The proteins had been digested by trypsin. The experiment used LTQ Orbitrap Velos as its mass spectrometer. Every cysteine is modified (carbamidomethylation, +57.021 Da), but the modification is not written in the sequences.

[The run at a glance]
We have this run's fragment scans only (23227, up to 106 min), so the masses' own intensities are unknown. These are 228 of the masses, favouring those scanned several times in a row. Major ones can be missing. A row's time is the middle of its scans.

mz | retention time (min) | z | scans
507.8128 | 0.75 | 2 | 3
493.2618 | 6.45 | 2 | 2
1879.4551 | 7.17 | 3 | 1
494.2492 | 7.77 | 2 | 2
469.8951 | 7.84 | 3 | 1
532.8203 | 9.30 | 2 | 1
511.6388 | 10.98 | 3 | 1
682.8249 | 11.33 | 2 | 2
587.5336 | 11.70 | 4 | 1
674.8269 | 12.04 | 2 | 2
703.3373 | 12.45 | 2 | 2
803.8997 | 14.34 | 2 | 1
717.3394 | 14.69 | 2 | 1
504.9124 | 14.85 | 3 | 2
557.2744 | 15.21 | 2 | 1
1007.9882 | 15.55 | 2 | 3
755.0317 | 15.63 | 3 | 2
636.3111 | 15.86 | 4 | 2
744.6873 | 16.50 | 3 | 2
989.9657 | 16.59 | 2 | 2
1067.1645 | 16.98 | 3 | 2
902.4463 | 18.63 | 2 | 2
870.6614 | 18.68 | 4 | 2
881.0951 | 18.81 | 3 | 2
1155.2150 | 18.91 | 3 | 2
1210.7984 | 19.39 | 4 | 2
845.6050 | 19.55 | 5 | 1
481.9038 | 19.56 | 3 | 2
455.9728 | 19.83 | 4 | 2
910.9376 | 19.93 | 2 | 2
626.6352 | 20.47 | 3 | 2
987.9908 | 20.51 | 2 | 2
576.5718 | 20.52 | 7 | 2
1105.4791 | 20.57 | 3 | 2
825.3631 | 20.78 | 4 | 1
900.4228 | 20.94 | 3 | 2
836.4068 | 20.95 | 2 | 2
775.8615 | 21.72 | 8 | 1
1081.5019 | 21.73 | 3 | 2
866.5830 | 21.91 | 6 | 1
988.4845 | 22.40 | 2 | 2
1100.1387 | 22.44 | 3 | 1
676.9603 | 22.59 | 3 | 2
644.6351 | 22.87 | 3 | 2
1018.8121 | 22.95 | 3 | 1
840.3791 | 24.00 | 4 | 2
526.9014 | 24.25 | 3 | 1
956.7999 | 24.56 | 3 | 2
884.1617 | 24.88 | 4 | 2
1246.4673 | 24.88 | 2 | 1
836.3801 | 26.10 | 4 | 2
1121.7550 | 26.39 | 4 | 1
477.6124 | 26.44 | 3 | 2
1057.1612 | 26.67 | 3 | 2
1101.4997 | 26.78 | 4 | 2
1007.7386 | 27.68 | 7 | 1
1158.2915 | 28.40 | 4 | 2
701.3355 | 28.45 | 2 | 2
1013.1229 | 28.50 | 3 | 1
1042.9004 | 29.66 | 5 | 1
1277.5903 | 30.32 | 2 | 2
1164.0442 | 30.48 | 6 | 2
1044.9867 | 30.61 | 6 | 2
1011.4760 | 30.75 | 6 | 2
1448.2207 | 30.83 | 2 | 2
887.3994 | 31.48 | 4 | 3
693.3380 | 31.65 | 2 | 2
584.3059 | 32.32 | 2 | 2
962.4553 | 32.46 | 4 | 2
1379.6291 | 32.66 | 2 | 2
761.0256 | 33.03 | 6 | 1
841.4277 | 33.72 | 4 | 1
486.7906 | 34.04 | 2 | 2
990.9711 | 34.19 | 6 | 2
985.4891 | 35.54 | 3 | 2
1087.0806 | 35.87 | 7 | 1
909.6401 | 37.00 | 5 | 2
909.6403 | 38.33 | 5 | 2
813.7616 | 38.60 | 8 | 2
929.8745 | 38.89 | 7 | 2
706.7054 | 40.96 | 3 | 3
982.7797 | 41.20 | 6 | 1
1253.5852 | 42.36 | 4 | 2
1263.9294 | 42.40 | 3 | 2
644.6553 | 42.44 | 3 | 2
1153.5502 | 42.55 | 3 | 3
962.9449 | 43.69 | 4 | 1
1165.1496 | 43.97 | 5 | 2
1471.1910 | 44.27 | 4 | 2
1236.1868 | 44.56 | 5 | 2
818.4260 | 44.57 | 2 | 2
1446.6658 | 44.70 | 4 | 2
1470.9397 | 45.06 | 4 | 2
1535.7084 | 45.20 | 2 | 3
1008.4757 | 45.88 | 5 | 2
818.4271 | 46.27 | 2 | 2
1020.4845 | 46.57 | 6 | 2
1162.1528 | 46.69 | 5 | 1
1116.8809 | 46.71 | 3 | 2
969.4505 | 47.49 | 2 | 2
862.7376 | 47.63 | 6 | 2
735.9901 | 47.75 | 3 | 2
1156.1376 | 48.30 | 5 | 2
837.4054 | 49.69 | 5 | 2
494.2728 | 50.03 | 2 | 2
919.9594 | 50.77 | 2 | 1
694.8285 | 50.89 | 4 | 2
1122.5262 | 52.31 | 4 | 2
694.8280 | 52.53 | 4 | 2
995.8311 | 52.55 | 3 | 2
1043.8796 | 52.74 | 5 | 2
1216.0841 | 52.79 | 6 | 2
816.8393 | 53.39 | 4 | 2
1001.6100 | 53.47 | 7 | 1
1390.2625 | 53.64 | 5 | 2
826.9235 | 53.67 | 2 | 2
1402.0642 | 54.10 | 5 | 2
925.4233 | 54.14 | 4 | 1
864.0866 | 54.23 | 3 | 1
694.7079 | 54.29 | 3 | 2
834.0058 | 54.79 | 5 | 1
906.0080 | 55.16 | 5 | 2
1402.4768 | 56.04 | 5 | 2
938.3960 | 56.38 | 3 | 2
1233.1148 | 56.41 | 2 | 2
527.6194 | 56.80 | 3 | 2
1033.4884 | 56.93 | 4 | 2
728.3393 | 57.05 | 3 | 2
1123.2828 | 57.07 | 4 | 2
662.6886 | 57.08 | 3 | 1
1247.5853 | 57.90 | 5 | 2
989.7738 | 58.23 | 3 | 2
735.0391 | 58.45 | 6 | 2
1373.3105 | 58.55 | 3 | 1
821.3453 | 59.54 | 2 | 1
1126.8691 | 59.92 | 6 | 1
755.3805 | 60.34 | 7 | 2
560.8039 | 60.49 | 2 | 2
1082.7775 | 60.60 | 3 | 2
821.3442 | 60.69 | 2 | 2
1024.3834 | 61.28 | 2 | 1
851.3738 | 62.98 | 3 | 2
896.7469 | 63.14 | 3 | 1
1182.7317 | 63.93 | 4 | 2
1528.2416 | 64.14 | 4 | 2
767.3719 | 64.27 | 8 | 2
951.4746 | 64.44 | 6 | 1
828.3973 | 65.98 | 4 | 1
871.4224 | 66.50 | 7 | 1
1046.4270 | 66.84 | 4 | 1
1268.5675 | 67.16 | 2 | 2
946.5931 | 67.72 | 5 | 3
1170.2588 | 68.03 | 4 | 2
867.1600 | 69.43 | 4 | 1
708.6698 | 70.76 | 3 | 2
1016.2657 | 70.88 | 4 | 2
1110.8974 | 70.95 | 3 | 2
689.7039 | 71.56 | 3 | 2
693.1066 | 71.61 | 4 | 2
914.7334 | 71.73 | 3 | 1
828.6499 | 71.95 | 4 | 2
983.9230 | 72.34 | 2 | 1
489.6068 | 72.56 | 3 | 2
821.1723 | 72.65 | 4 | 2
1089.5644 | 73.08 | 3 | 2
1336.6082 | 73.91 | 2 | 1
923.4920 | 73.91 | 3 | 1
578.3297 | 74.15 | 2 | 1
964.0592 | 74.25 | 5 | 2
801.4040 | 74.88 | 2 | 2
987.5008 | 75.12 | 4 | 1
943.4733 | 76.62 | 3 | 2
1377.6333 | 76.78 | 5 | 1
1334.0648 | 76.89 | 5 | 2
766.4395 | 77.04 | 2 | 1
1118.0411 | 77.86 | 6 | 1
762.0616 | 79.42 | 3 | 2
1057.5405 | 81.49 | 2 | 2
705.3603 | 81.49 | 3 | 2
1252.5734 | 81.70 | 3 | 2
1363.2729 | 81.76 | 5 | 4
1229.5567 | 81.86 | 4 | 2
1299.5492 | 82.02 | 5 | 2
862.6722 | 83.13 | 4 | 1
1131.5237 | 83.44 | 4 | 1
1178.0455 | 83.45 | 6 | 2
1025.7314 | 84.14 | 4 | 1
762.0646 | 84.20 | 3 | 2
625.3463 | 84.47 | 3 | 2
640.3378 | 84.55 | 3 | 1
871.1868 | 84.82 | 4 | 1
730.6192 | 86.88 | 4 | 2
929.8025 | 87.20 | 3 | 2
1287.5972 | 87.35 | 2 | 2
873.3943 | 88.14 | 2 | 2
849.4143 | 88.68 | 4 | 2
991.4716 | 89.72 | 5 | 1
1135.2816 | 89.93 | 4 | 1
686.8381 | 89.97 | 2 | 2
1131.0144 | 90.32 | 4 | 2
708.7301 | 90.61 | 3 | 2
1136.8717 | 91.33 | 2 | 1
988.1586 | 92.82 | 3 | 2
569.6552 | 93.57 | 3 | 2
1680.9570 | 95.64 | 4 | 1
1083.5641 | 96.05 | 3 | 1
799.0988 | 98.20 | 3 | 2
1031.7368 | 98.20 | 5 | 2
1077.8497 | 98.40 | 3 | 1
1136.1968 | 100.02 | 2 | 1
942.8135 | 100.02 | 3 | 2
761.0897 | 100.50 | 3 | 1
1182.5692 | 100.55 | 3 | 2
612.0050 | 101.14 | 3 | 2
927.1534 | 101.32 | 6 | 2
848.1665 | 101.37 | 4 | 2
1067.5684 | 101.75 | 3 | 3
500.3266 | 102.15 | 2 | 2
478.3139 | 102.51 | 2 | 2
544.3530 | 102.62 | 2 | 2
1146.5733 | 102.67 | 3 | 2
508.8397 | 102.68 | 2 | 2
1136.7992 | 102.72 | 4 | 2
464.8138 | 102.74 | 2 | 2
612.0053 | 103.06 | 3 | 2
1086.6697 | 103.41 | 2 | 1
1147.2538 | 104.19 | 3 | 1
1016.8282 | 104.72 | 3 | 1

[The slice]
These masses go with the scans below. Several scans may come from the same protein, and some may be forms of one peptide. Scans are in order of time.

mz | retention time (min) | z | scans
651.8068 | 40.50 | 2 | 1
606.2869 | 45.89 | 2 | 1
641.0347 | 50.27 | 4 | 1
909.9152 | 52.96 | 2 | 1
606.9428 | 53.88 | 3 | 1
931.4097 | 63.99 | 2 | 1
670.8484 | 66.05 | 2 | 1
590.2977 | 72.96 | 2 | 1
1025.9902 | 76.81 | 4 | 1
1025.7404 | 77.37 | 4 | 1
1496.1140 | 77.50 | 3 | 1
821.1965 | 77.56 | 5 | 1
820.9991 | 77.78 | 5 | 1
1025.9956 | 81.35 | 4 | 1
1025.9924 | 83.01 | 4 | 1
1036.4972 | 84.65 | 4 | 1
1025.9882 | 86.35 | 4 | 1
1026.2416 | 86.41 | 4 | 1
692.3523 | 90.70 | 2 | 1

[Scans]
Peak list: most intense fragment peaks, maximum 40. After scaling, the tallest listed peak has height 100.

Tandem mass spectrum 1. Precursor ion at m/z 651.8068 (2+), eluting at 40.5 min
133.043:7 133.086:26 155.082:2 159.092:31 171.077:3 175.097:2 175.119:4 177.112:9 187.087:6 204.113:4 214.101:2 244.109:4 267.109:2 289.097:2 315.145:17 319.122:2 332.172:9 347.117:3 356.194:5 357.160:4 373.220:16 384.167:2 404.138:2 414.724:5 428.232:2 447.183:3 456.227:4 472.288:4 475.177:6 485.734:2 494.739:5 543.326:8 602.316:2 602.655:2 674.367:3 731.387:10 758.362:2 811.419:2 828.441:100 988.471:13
Ions assigned:
m/z 175.119: y1 +R
m/z 373.220: y3 +PT
m/z 472.288: y4 +V
m/z 543.326: y5 +A
m/z 674.367: y6 +M
m/z 731.387: y7 +G
m/z 828.441: y8 +P
m/z 414.724: y8^2
m/z 988.471: y9 +C
m/z 494.739: y9^2
m/z 315.145: b3 +AGW
m/z 475.177: b4 +C
m/z 356.194: y3-NH3
m/z 811.419: y8-NH3
m/z 485.734: y9-H2O^2
m/z 447.183: a4
m/z 155.082: PG internal
m/z 244.109: GW internal
m/z 319.122: WC-CO internal
m/z 347.117: WC internal
m/z 357.160: PGMA internal
m/z 404.138: GWC internal
m/z 456.227: PGMAV internal
m/z 133.043: imm(C(cam))
m/z 159.092: imm(W)
First choice: AGWCPGMAVPTR
Conf.: 0.99

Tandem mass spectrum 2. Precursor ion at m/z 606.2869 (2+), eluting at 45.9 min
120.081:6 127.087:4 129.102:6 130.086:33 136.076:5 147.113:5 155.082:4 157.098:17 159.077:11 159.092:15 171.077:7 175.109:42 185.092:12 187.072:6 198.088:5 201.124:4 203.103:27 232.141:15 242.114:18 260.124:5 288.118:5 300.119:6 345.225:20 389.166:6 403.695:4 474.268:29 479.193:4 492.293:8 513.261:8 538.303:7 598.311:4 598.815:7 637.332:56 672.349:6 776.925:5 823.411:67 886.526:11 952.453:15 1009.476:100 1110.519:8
Ions assigned:
m/z 232.141: y2 +GR
m/z 345.225: y3 +I
m/z 474.268: y4 +E
m/z 637.332: y5 +Y
m/z 823.411: y6 +W
m/z 952.453: y7 +E
m/z 1009.476: y8 +G
m/z 1110.519: y9 +T
m/z 203.103: b2 +TT
m/z 260.124: b3 +G
m/z 389.166: b4 +E
m/z 403.695: y6-NH3^2
m/z 185.092: b2-H2O
m/z 242.114: b3-H2O
m/z 175.109: a2
m/z 159.077: TG internal
m/z 187.072: GE internal
m/z 288.118: TGE internal
m/z 479.193: EWY internal
m/z 136.076: imm(Y)
m/z 159.092: imm(W)
First choice: TTGEWYEIGR
Conf.: 0.99

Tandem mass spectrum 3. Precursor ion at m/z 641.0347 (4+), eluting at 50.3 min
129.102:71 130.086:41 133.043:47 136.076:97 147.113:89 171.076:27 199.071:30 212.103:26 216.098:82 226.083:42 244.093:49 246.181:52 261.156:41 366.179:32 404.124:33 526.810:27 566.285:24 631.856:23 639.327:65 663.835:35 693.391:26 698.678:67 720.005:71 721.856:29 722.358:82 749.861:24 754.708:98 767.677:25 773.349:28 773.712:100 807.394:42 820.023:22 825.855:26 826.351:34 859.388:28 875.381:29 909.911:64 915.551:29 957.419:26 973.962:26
Ions assigned:
m/z 147.113: y1 +K
m/z 246.181: y2 +V
m/z 693.391: y6
m/z 721.856: y11^2
m/z 859.388: y13^2 +CD
m/z 909.911: y14^2 +T
m/z 973.962: y15^2 +K
m/z 720.005: y17^3 +PN
m/z 773.349: y18^3 +C
m/z 244.093: b2 +NE
m/z 404.124: b3 +C
m/z 129.102: y1-H2O
m/z 130.086: y1-NH3
m/z 226.083: b2-H2O
m/z 826.351: b7-H2O
m/z 216.098: a2
m/z 212.103: PN internal
m/z 133.043: imm(C(cam))
m/z 136.076: imm(Y)
First choice: NECPNKTCDEWDRYANVYVK
Conf.: 0.90

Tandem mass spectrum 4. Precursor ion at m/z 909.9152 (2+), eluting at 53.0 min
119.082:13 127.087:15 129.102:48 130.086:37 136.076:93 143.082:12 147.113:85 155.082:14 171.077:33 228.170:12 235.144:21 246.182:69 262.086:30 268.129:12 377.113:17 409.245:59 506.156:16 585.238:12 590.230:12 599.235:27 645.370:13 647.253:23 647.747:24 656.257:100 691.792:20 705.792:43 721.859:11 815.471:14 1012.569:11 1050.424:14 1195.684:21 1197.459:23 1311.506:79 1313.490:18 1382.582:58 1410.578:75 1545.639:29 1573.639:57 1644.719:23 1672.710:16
Relative to scan 3, the neutral mass is about 742.29 Da lighter. Shared peaks include scan 3's y1, y2 and y11^2.
Ions assigned:
m/z 147.113: y1 +K
m/z 246.182: y2 +V
m/z 409.245: y3 +Y
m/z 721.859: y11^2
m/z 262.086: b2 +TC
m/z 377.113: b3 +D
m/z 506.156: b4 +E
m/z 1197.459: b9
m/z 599.235: b9^2
m/z 1311.506: b10 +N
m/z 656.257: b10^2
m/z 1410.578: b11 +V
m/z 705.792: b11^2
m/z 1573.639: b12 +Y
m/z 1672.710: b13 +V
m/z 129.102: y1-H2O
m/z 130.086: y1-NH3
m/z 228.170: y2-H2O
m/z 590.230: b9-H2O^2
m/z 647.253: b10-H2O^2
m/z 647.747: b10-NH3^2
m/z 1382.582: a11
m/z 1545.639: a12
m/z 1644.719: a13
m/z 136.076: imm(Y)
First choice: TCDEWDRYANVYVK
Conf.: 0.99

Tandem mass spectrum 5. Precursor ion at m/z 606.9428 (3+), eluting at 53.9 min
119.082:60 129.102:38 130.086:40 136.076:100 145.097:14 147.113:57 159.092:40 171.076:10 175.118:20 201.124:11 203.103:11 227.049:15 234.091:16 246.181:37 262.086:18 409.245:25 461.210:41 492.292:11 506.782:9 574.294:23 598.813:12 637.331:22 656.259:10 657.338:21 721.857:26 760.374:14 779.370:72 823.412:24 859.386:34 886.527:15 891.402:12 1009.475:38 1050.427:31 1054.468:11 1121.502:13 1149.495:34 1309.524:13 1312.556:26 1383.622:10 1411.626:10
The same neutral mass as scan 4, in a different charge state. The peaks in common include scan 4's b2, b10^2, y1, y2, y3 and y11^2.
Ions assigned:
m/z 147.113: y1 +K
m/z 246.181: y2 +V
m/z 409.245: y3 +Y
m/z 506.782: y8^2
m/z 657.338: y10^2 +WD
m/z 721.857: y11^2 +E
m/z 779.370: y12^2 +D
m/z 859.386: y13^2 +C
m/z 262.086: b2 +TC
m/z 656.259: b10^2
m/z 129.102: y1-H2O
m/z 130.086: y1-NH3
m/z 234.091: a2
m/z 136.076: imm(Y)
m/z 159.092: imm(W)
First choice: TCDEWDRYANVYVK
Conf.: 0.99

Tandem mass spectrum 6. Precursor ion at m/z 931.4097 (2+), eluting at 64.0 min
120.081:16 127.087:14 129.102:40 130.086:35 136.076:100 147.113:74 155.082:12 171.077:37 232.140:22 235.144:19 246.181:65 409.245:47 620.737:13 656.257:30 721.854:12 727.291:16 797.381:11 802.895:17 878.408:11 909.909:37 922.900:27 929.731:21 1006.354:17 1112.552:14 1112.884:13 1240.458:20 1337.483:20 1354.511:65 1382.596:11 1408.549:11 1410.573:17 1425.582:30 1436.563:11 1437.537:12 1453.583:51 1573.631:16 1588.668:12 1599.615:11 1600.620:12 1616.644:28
Relative to scan 4, the neutral mass is about 42.99 Da heavier. The peaks in common include scan 4's y1, y2, y3 and y11^2. Shifted by that mass, divided by the ion's charge: that scan's b9 to 1240.458, b9^2 to 620.737, b10 to 1354.511, b11 to 1453.583, b11^2 to 727.291.
Ions assigned:
m/z 147.113: y1 +K
m/z 246.181: y2 +V
m/z 409.245: y3 +Y
m/z 721.854: y11^2
m/z 1240.458: b9
m/z 620.737: b9^2
m/z 1354.511: b10 +N
m/z 1453.583: b11 +V
m/z 727.291: b11^2
m/z 1616.644: b12 +Y
m/z 129.102: y1-H2O
m/z 130.086: y1-NH3
m/z 1337.483: b10-NH3
m/z 1436.563: b11-NH3
m/z 1599.615: b12-NH3
m/z 1425.582: a11
m/z 922.900: prec-NH3^2
m/z 136.076: imm(Y)
m/z 1600.620: b12-NH3 13C
First choice: [+43.0058]-TCDEWDRYANVYVK
Conf.: 0.85

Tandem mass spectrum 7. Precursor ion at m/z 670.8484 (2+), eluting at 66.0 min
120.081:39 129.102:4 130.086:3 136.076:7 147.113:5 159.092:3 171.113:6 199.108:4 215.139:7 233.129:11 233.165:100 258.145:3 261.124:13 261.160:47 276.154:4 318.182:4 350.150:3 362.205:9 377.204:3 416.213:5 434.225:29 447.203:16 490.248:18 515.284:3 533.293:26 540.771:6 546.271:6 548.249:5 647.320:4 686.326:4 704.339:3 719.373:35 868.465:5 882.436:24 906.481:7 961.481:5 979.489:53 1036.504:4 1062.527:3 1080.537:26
Ions assigned:
m/z 147.113: y1 +K
m/z 276.154: y2 +E
m/z 377.204: y3 +T
m/z 434.225: y4 +G
m/z 533.293: y5 +V
m/z 719.373: y6 +W
m/z 882.436: y7 +Y
m/z 979.489: y8 +P
m/z 490.248: y8^2
m/z 1080.537: y9 +T
m/z 540.771: y9^2
m/z 261.160: b2 +FI
m/z 362.205: b3 +T
m/z 129.102: y1-H2O
m/z 130.086: y1-NH3
m/z 258.145: y2-H2O
m/z 416.213: y4-H2O
m/z 515.284: y5-H2O
m/z 961.481: y8-H2O
m/z 1062.527: y9-H2O
m/z 233.165: a2
m/z 171.113: TP-CO internal
m/z 199.108: TP internal
m/z 215.139: IT internal
m/z 233.129: PY-CO internal
m/z 261.124: PY internal
m/z 350.150: YW internal
m/z 447.203: PYW internal
m/z 546.271: PYWV internal
m/z 548.249: TPYW internal
m/z 704.339: PYWVGT internal
m/z 120.081: imm(F)
m/z 136.076: imm(Y)
m/z 159.092: imm(W)
First choice: FITPYWVGTEK
Conf.: 0.99

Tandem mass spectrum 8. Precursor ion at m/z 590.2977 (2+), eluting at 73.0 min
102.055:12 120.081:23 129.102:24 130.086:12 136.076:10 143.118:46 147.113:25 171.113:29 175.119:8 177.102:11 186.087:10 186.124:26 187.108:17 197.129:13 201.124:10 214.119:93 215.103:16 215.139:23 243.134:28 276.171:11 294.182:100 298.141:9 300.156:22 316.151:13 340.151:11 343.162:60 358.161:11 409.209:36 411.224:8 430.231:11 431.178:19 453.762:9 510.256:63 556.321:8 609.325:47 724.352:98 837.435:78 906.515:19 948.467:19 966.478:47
Ions assigned:
m/z 147.113: y1 +K
m/z 294.182: y2 +F
m/z 409.209: y3 +D
m/z 510.256: y4 +T
m/z 609.325: y5 +V
m/z 724.352: y6 +D
m/z 837.435: y7 +I
m/z 966.478: y8 +E
m/z 214.119: b2 +[+43.0058]-GL
m/z 343.162: b3 +E
m/z 129.102: y1-H2O
m/z 130.086: y1-NH3
m/z 276.171: y2-H2O
m/z 948.467: y8-H2O
m/z 186.124: a2
m/z 187.108: DV-CO internal
m/z 201.124: VT internal
m/z 215.103: DV internal
m/z 215.139: LE-CO internal
m/z 243.134: LE internal
m/z 298.141: DVT-H2O internal
m/z 316.151: DVT internal
m/z 340.151: EID-H2O internal
m/z 358.161: EID internal
m/z 431.178: DVTD internal
m/z 102.055: imm(E)
m/z 120.081: imm(F)
First choice: [+43.0058]-GLEIDVTDFK
Conf.: 0.85

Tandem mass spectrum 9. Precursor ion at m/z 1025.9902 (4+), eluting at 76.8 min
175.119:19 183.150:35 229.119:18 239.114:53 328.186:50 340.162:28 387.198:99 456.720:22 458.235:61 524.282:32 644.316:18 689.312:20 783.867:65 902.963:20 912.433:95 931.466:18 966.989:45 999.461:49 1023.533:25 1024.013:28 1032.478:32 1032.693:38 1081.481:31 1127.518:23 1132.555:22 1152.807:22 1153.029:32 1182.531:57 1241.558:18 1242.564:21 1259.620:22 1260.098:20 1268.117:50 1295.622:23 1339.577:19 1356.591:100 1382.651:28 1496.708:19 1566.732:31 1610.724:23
Ions assigned:
m/z 175.119: y1 +R
m/z 387.198: y3 +PD
m/z 458.235: y4 +A
m/z 644.316: y5 +W
m/z 912.433: y8 +PGN
m/z 456.720: y8^2
m/z 999.461: y9 +S
m/z 1127.518: y10 +Q
m/z 1356.591: y12 +NN[+0.9840]
m/z 1566.732: y14 +PI
m/z 783.867: y14^2
m/z 239.114: b2 +TH
m/z 340.162: b3 +T
m/z 524.282: b5 +IA
m/z 902.963: b16^2
m/z 931.466: b17^2 +G
m/z 966.989: b18^2 +A
m/z 1023.533: b19^2 +L
m/z 1268.117: b24^2
m/z 1339.577: y12-NH3
First choice: THTIAINNANTFQHQLGALGCSANPINN[+0.9840]QSPGNWAPDR
Conf.: 0.50
Also possible: THTIAINNANTFQHQLGALGCSANPIN[+0.9840]NQSPGNWAPDR (0.40)
Positional isomers that this scan does not fully resolve.

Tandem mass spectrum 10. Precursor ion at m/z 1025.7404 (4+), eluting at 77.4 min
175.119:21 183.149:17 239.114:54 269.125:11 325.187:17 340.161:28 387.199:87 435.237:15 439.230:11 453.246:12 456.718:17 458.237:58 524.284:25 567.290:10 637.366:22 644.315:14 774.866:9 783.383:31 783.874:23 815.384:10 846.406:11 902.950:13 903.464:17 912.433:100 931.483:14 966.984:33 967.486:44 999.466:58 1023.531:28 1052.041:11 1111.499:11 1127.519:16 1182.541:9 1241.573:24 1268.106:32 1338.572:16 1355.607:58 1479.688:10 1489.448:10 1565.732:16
Ions assigned:
m/z 175.119: y1 +R
m/z 387.199: y3 +PD
m/z 458.237: y4 +A
m/z 644.315: y5 +W
m/z 815.384: y7 +GN
m/z 912.433: y8 +P
m/z 456.718: y8^2
m/z 999.466: y9 +S
m/z 1127.519: y10 +Q
m/z 1241.573: y11 +N
m/z 1355.607: y12 +N
m/z 1565.732: y14 +PI
m/z 783.383: y14^2
m/z 239.114: b2 +TH
m/z 340.161: b3 +T
m/z 453.246: b4 +I
m/z 524.284: b5 +A
m/z 637.366: b6 +I
m/z 846.406: b15^2
m/z 902.950: b16^2 +L
m/z 931.483: b17^2 +G
m/z 966.984: b18^2 +A
m/z 1023.531: b19^2 +L
m/z 1052.041: b20^2 +G
m/z 1268.106: b24^2
m/z 1338.572: y12-NH3
m/z 774.866: y14-NH3^2
m/z 1111.499: y21-NH3^2
m/z 435.237: b4-H2O
m/z 567.290: b11-H2O^2
m/z 269.125: PGN internal
m/z 325.187: NPI internal
m/z 439.230: NPIN internal
m/z 967.486: b18^2 13C
First choice: THTIAINNANTFQHQLGALGCSANPINNQSPGNWAPDR
Conf.: 0.99

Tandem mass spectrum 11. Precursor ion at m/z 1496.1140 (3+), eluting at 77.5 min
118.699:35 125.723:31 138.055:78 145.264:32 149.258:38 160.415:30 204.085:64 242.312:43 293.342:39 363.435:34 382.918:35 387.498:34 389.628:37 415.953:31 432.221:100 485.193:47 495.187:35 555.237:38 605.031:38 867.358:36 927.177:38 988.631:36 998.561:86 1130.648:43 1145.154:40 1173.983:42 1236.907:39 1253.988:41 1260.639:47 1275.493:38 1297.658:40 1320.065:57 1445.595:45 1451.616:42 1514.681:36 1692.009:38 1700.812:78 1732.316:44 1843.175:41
Ions assigned: no ion series assigned
First choice: no reliable match

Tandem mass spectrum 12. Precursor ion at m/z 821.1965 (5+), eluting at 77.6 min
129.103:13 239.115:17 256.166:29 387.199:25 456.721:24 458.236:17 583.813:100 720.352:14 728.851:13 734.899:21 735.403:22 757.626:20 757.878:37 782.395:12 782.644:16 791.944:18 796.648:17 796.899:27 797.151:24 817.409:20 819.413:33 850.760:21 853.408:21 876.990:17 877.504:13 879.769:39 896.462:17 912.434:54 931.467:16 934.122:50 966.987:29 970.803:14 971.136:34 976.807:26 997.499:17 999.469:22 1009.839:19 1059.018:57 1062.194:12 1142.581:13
Ions assigned:
m/z 387.199: y3 +PDR
m/z 458.236: y4 +A
m/z 912.434: y8
m/z 456.721: y8^2
m/z 999.469: y9 +S
m/z 239.115: b2 +TH
m/z 782.395: b14^2
m/z 931.467: b17^2 +QLG
m/z 966.987: b18^2 +A
First choice: THTIAINNANTFQHQLGALGCSANPINNQSPGNWAPDR as its M+2 isotope
Conf.: 0.30
Also possible: THTIAINNANTFQHQLGALGCSAN[+0.9840]PINNQSPGNWAPDR as its M+1 isotope (0.10); THTIAINNANTFQHQLGALGCSANPINN[+0.9840]QSPGNWAPDR as its M+1 isotope (0.10); THTIAINNANTFQHQLGALGCSANPIN[+0.9840]NQSPGNWAPDR as its M+1 isotope (0.10)
The extra dalton could be deamidation or an isotope peak.

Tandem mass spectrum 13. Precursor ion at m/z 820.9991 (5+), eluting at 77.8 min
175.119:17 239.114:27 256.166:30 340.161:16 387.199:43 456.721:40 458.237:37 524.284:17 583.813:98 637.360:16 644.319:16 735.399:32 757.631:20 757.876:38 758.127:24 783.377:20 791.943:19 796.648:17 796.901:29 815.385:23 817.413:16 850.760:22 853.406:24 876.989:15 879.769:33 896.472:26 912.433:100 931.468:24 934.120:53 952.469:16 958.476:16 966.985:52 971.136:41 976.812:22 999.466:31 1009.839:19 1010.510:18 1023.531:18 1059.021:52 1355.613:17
Ions assigned:
m/z 175.119: y1 +R
m/z 387.199: y3 +PD
m/z 458.237: y4 +A
m/z 644.319: y5 +W
m/z 815.385: y7 +GN
m/z 912.433: y8 +P
m/z 456.721: y8^2
m/z 999.466: y9 +S
m/z 1355.613: y12 +NNQ
m/z 783.377: y14^2 +PI
m/z 239.114: b2 +TH
m/z 340.161: b3 +T
m/z 524.284: b5 +IA
m/z 931.468: b17^2
m/z 966.985: b18^2 +A
m/z 1023.531: b19^2 +L
m/z 958.476: b18-NH3^2
First choice: THTIAINNANTFQHQLGALGCSANPINNQSPGNWAPDR as its M+1 isotope
Conf.: 0.85
Also possible: THTIAINNANTFQHQLGALGCSAN[+0.9840]PINNQSPGNWAPDR (0.05)
The extra dalton could be deamidation or an isotope peak.

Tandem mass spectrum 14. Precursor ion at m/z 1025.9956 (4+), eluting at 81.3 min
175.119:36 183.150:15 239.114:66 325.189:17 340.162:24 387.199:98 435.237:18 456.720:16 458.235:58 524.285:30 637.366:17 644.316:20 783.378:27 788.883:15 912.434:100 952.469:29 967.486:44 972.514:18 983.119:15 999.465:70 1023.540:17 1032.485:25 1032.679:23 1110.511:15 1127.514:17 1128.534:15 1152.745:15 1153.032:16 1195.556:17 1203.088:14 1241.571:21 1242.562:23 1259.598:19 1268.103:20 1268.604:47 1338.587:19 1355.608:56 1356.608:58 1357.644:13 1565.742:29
Ions assigned:
m/z 175.119: y1 +R
m/z 387.199: y3 +PD
m/z 458.235: y4 +A
m/z 644.316: y5 +W
m/z 912.434: y8 +PGN
m/z 456.720: y8^2
m/z 999.465: y9 +S
m/z 1127.514: y10 +Q
m/z 1241.571: y11 +N
m/z 1355.608: y12 +N
m/z 1565.742: y14 +PI
m/z 783.378: y14^2
m/z 239.114: b2 +TH
m/z 340.162: b3 +T
m/z 524.285: b5 +IA
m/z 637.366: b6 +I
m/z 967.486: b18^2
m/z 1268.604: b24^2
m/z 1338.587: y12-NH3
m/z 435.237: b4-H2O
m/z 1259.598: b24-H2O^2
m/z 325.189: NPI internal
m/z 1356.608: y12 13C
First choice: THTIAINNAN[+0.9840]TFQHQLGALGCSANPINNQSPGNWAPDR
Conf.: 0.20
Also possible: THTIAINN[+0.9840]ANTFQHQLGALGCSANPINNQSPGNWAPDR (0.15); THTIAIN[+0.9840]NANTFQHQLGALGCSANPINNQSPGNWAPDR (0.15); THTIAINNANTFQHQLGALGCSANPINNQSPGNWAPDR as its M+1 isotope (0.10)

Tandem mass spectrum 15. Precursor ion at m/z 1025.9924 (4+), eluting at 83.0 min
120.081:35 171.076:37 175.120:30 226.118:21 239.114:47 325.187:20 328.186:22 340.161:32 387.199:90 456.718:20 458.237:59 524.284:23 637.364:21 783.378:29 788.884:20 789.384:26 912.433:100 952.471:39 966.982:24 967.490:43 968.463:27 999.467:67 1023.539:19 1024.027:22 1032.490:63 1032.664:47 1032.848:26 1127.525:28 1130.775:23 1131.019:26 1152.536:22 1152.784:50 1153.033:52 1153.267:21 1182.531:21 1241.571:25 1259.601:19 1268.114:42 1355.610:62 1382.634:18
Ions assigned:
m/z 175.120: y1 +R
m/z 387.199: y3 +PD
m/z 458.237: y4 +A
m/z 912.433: y8
m/z 456.718: y8^2
m/z 999.467: y9 +S
m/z 1127.525: y10 +Q
m/z 1241.571: y11 +N
m/z 1355.610: y12 +N
m/z 783.378: y14^2 +PI
m/z 239.114: b2 +TH
m/z 340.161: b3 +T
m/z 524.284: b5 +IA
m/z 637.364: b6 +I
m/z 966.982: b18^2
m/z 1023.539: b19^2 +L
m/z 1268.114: b24^2
m/z 1259.601: b24-NH3^2
m/z 325.187: NPI internal
m/z 120.081: imm(F)
m/z 967.490: b18^2 13C
First choice: THTIAINNANTFQHQLGALGCSANPINNQSPGNWAPDR as its M+1 isotope
Conf.: 0.65
Also possible: THTIAINNAN[+0.9840]TFQHQLGALGCSANPINNQSPGNWAPDR (0.05)
The extra dalton could be deamidation or an isotope peak.

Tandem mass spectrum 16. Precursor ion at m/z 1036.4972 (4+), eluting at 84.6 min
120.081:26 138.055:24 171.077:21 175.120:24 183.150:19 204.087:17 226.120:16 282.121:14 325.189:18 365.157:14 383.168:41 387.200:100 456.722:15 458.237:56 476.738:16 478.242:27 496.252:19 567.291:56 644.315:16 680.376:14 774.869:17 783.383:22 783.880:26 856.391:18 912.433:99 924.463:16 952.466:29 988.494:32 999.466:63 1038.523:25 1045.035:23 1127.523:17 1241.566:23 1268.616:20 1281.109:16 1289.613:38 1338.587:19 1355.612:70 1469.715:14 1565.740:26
Against scan 10, the neutral mass is about 43.03 Da heavier. The peaks in common include scan 10's y8, y8^2, y9, y10, y11, y12, y14 and y14^2. Shifted by that mass, divided by the ion's charge: scan 10's b16^2 to 924.463, b18^2 to 988.494, b19^2 to 1045.035, b24^2 to 1289.613.
Ions assigned:
m/z 175.120: y1 +R
m/z 387.200: y3 +PD
m/z 458.237: y4 +A
m/z 644.315: y5 +W
m/z 912.433: y8 +PGN
m/z 456.722: y8^2
m/z 999.466: y9 +S
m/z 1127.523: y10 +Q
m/z 1241.566: y11 +N
m/z 1355.612: y12 +N
m/z 1565.740: y14 +PI
m/z 783.383: y14^2
m/z 282.121: b2 +[+43.0058]-TH
m/z 383.168: b3 +T
m/z 496.252: b4 +I
m/z 567.291: b5 +A
m/z 680.376: b6 +I
m/z 1469.715: b13
m/z 924.463: b16^2 +HQL
m/z 988.494: b18^2 +GA
m/z 1045.035: b19^2 +L
m/z 1289.613: b24^2
m/z 1338.587: y12-NH3
m/z 774.869: y14-NH3^2
m/z 365.157: b3-H2O
m/z 478.242: b4-H2O
m/z 1281.109: b24-NH3^2
m/z 325.189: NPI internal
m/z 120.081: imm(F)
m/z 783.880: y14^2 13C
First choice: [+43.0058]-THTIAINNANTFQHQLGALGCSANPINNQSPGNWAPDR
Conf.: 0.80

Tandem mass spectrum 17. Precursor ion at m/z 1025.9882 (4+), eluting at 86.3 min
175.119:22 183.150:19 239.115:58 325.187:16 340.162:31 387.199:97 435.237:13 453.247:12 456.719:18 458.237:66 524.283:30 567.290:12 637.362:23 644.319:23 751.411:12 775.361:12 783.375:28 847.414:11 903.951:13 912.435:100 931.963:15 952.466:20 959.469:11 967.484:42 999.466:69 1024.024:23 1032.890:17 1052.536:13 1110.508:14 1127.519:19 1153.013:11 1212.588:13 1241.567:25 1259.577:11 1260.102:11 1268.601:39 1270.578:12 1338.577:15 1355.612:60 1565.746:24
Ions assigned:
m/z 175.119: y1 +R
m/z 387.199: y3 +PD
m/z 458.237: y4 +A
m/z 644.319: y5 +W
m/z 912.435: y8 +PGN
m/z 456.719: y8^2
m/z 999.466: y9 +S
m/z 1127.519: y10 +Q
m/z 1241.567: y11 +N
m/z 1355.612: y12 +N
m/z 1565.746: y14 +PI
m/z 783.375: y14^2
m/z 239.115: b2 +TH
m/z 340.162: b3 +T
m/z 453.247: b4 +I
m/z 524.283: b5 +A
m/z 637.362: b6 +I
m/z 751.411: b7 +N
m/z 931.963: b17^2
m/z 967.484: b18^2 +A
m/z 1024.024: b19^2 +L
m/z 1052.536: b20^2 +G
m/z 1268.601: b24^2
m/z 1110.508: y10-NH3
m/z 1338.577: y12-NH3
m/z 435.237: b4-H2O
m/z 1260.102: b24-NH3^2
m/z 325.187: NPI internal
m/z 567.290: PINNQ internal
First choice: THTIAINNAN[+0.9840]TFQHQLGALGCSANPINNQSPGNWAPDR
Conf.: 0.35
Also possible: THTIAINN[+0.9840]ANTFQHQLGALGCSANPINNQSPGNWAPDR (0.25); THTIAINNANTFQHQ[+0.9840]LGALGCSANPINNQSPGNWAPDR (0.15); THTIAINNANTFQ[+0.9840]HQLGALGCSANPINNQSPGNWAPDR (0.15)
Positional isomers that this scan does not fully resolve.

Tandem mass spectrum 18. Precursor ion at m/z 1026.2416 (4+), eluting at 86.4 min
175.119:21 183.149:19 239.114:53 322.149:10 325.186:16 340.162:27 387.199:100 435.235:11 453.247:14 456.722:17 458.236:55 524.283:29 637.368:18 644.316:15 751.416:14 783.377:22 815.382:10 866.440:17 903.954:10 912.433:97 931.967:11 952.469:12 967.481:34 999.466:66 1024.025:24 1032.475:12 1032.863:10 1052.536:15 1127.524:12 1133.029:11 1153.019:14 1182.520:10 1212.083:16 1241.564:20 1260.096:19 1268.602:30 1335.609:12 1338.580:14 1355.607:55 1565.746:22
Ions assigned:
m/z 175.119: y1 +R
m/z 387.199: y3 +PD
m/z 458.236: y4 +A
m/z 644.316: y5 +W
m/z 815.382: y7 +GN
m/z 912.433: y8 +P
m/z 456.722: y8^2
m/z 999.466: y9 +S
m/z 1127.524: y10 +Q
m/z 1241.564: y11 +N
m/z 1355.607: y12 +N
m/z 1565.746: y14 +PI
m/z 783.377: y14^2
m/z 239.114: b2 +TH
m/z 340.162: b3 +T
m/z 453.247: b4 +I
m/z 524.283: b5 +A
m/z 637.368: b6 +I
m/z 751.416: b7 +N
m/z 866.440: b8 +N[+0.9840]
m/z 931.967: b17^2
m/z 967.481: b18^2 +A
m/z 1024.025: b19^2 +L
m/z 1052.536: b20^2 +G
m/z 1268.602: b24^2
m/z 1338.580: y12-NH3
m/z 322.149: b3-H2O
m/z 435.235: b4-H2O
m/z 1260.096: b24-NH3^2
m/z 325.186: NPI internal
First choice: THTIAINN[+0.9840]ANTFQHQLGALGCSANPINNQSPGNWAPDR as its M+1 isotope
Conf.: 0.90

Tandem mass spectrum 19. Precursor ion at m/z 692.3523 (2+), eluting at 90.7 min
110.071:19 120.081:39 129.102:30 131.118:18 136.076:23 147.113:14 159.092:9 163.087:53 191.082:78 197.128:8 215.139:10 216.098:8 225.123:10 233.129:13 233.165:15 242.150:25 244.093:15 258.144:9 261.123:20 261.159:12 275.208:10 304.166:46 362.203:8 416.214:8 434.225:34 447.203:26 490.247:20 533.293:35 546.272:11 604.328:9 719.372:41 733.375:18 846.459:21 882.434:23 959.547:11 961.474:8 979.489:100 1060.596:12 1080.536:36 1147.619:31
Against scan 7, the neutral mass is about 43.01 Da heavier. The peaks in common include scan 7's y1, y4, y5, y6, y7, y8, y8^2 and y9. Shifted by that mass: that scan's b2 to 304.166.
Ions assigned:
m/z 147.113: y1 +K
m/z 434.225: y4 +GTE
m/z 533.293: y5 +V
m/z 719.372: y6 +W
m/z 882.434: y7 +Y
m/z 979.489: y8 +P
m/z 490.247: y8^2
m/z 1080.536: y9 +T
m/z 191.082: b1 +[+43.0058]-F
m/z 304.166: b2 +I
m/z 129.102: y1-H2O
m/z 258.144: y2-H2O
m/z 416.214: y4-H2O
m/z 961.474: y8-H2O
m/z 163.087: a1
m/z 197.128: IT-H2O internal
m/z 215.139: IT internal
m/z 233.129: PY-CO internal
m/z 261.123: PY internal
m/z 447.203: PYW internal
m/z 546.272: PYWV internal
m/z 120.081: imm(F)
m/z 136.076: imm(Y)
m/z 159.092: imm(W)
First choice: [+43.0058]-FITPYWVGTEK
Conf.: 0.90

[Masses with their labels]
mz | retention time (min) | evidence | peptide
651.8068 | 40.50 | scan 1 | AGWCPGMAVPTR
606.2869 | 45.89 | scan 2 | TTGEWYEIGR
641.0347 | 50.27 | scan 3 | NECPNKTCDEWDRYANVYVK
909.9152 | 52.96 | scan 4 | TCDEWDRYANVYVK
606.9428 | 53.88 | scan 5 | TCDEWDRYANVYVK
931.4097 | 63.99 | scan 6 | [+43.0058]-TCDEWDRYANVYVK
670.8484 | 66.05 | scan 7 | FITPYWVGTEK
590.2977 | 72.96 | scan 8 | [+43.0058]-GLEIDVTDFK
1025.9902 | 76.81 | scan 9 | THTIAINNANTFQHQLGALGCSANPINN[+0.9840]QSPGNWAPDR (site uncertain)
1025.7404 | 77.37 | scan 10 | THTIAINNANTFQHQLGALGCSANPINNQSPGNWAPDR
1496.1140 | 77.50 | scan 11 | unknown
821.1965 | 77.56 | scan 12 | THTIAINNANTFQHQLGALGCSANPINNQSPGNWAPDR as its M+2 isotope (only a guess)
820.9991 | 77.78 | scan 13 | THTIAINNANTFQHQLGALGCSANPINNQSPGNWAPDR as its M+1 isotope
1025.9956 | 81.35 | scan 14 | THTIAINNAN[+0.9840]TFQHQLGALGCSANPINNQSPGNWAPDR (only a guess)
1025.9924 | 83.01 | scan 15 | THTIAINNANTFQHQLGALGCSANPINNQSPGNWAPDR as its M+1 isotope (uncertain)
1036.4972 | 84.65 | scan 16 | [+43.0058]-THTIAINNANTFQHQLGALGCSANPINNQSPGNWAPDR (uncertain)
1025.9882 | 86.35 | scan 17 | THTIAINNAN[+0.9840]TFQHQLGALGCSANPINNQSPGNWAPDR (site uncertain)
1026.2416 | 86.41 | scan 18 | THTIAINN[+0.9840]ANTFQHQLGALGCSANPINNQSPGNWAPDR as its M+1 isotope
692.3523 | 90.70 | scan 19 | [+43.0058]-FITPYWVGTEK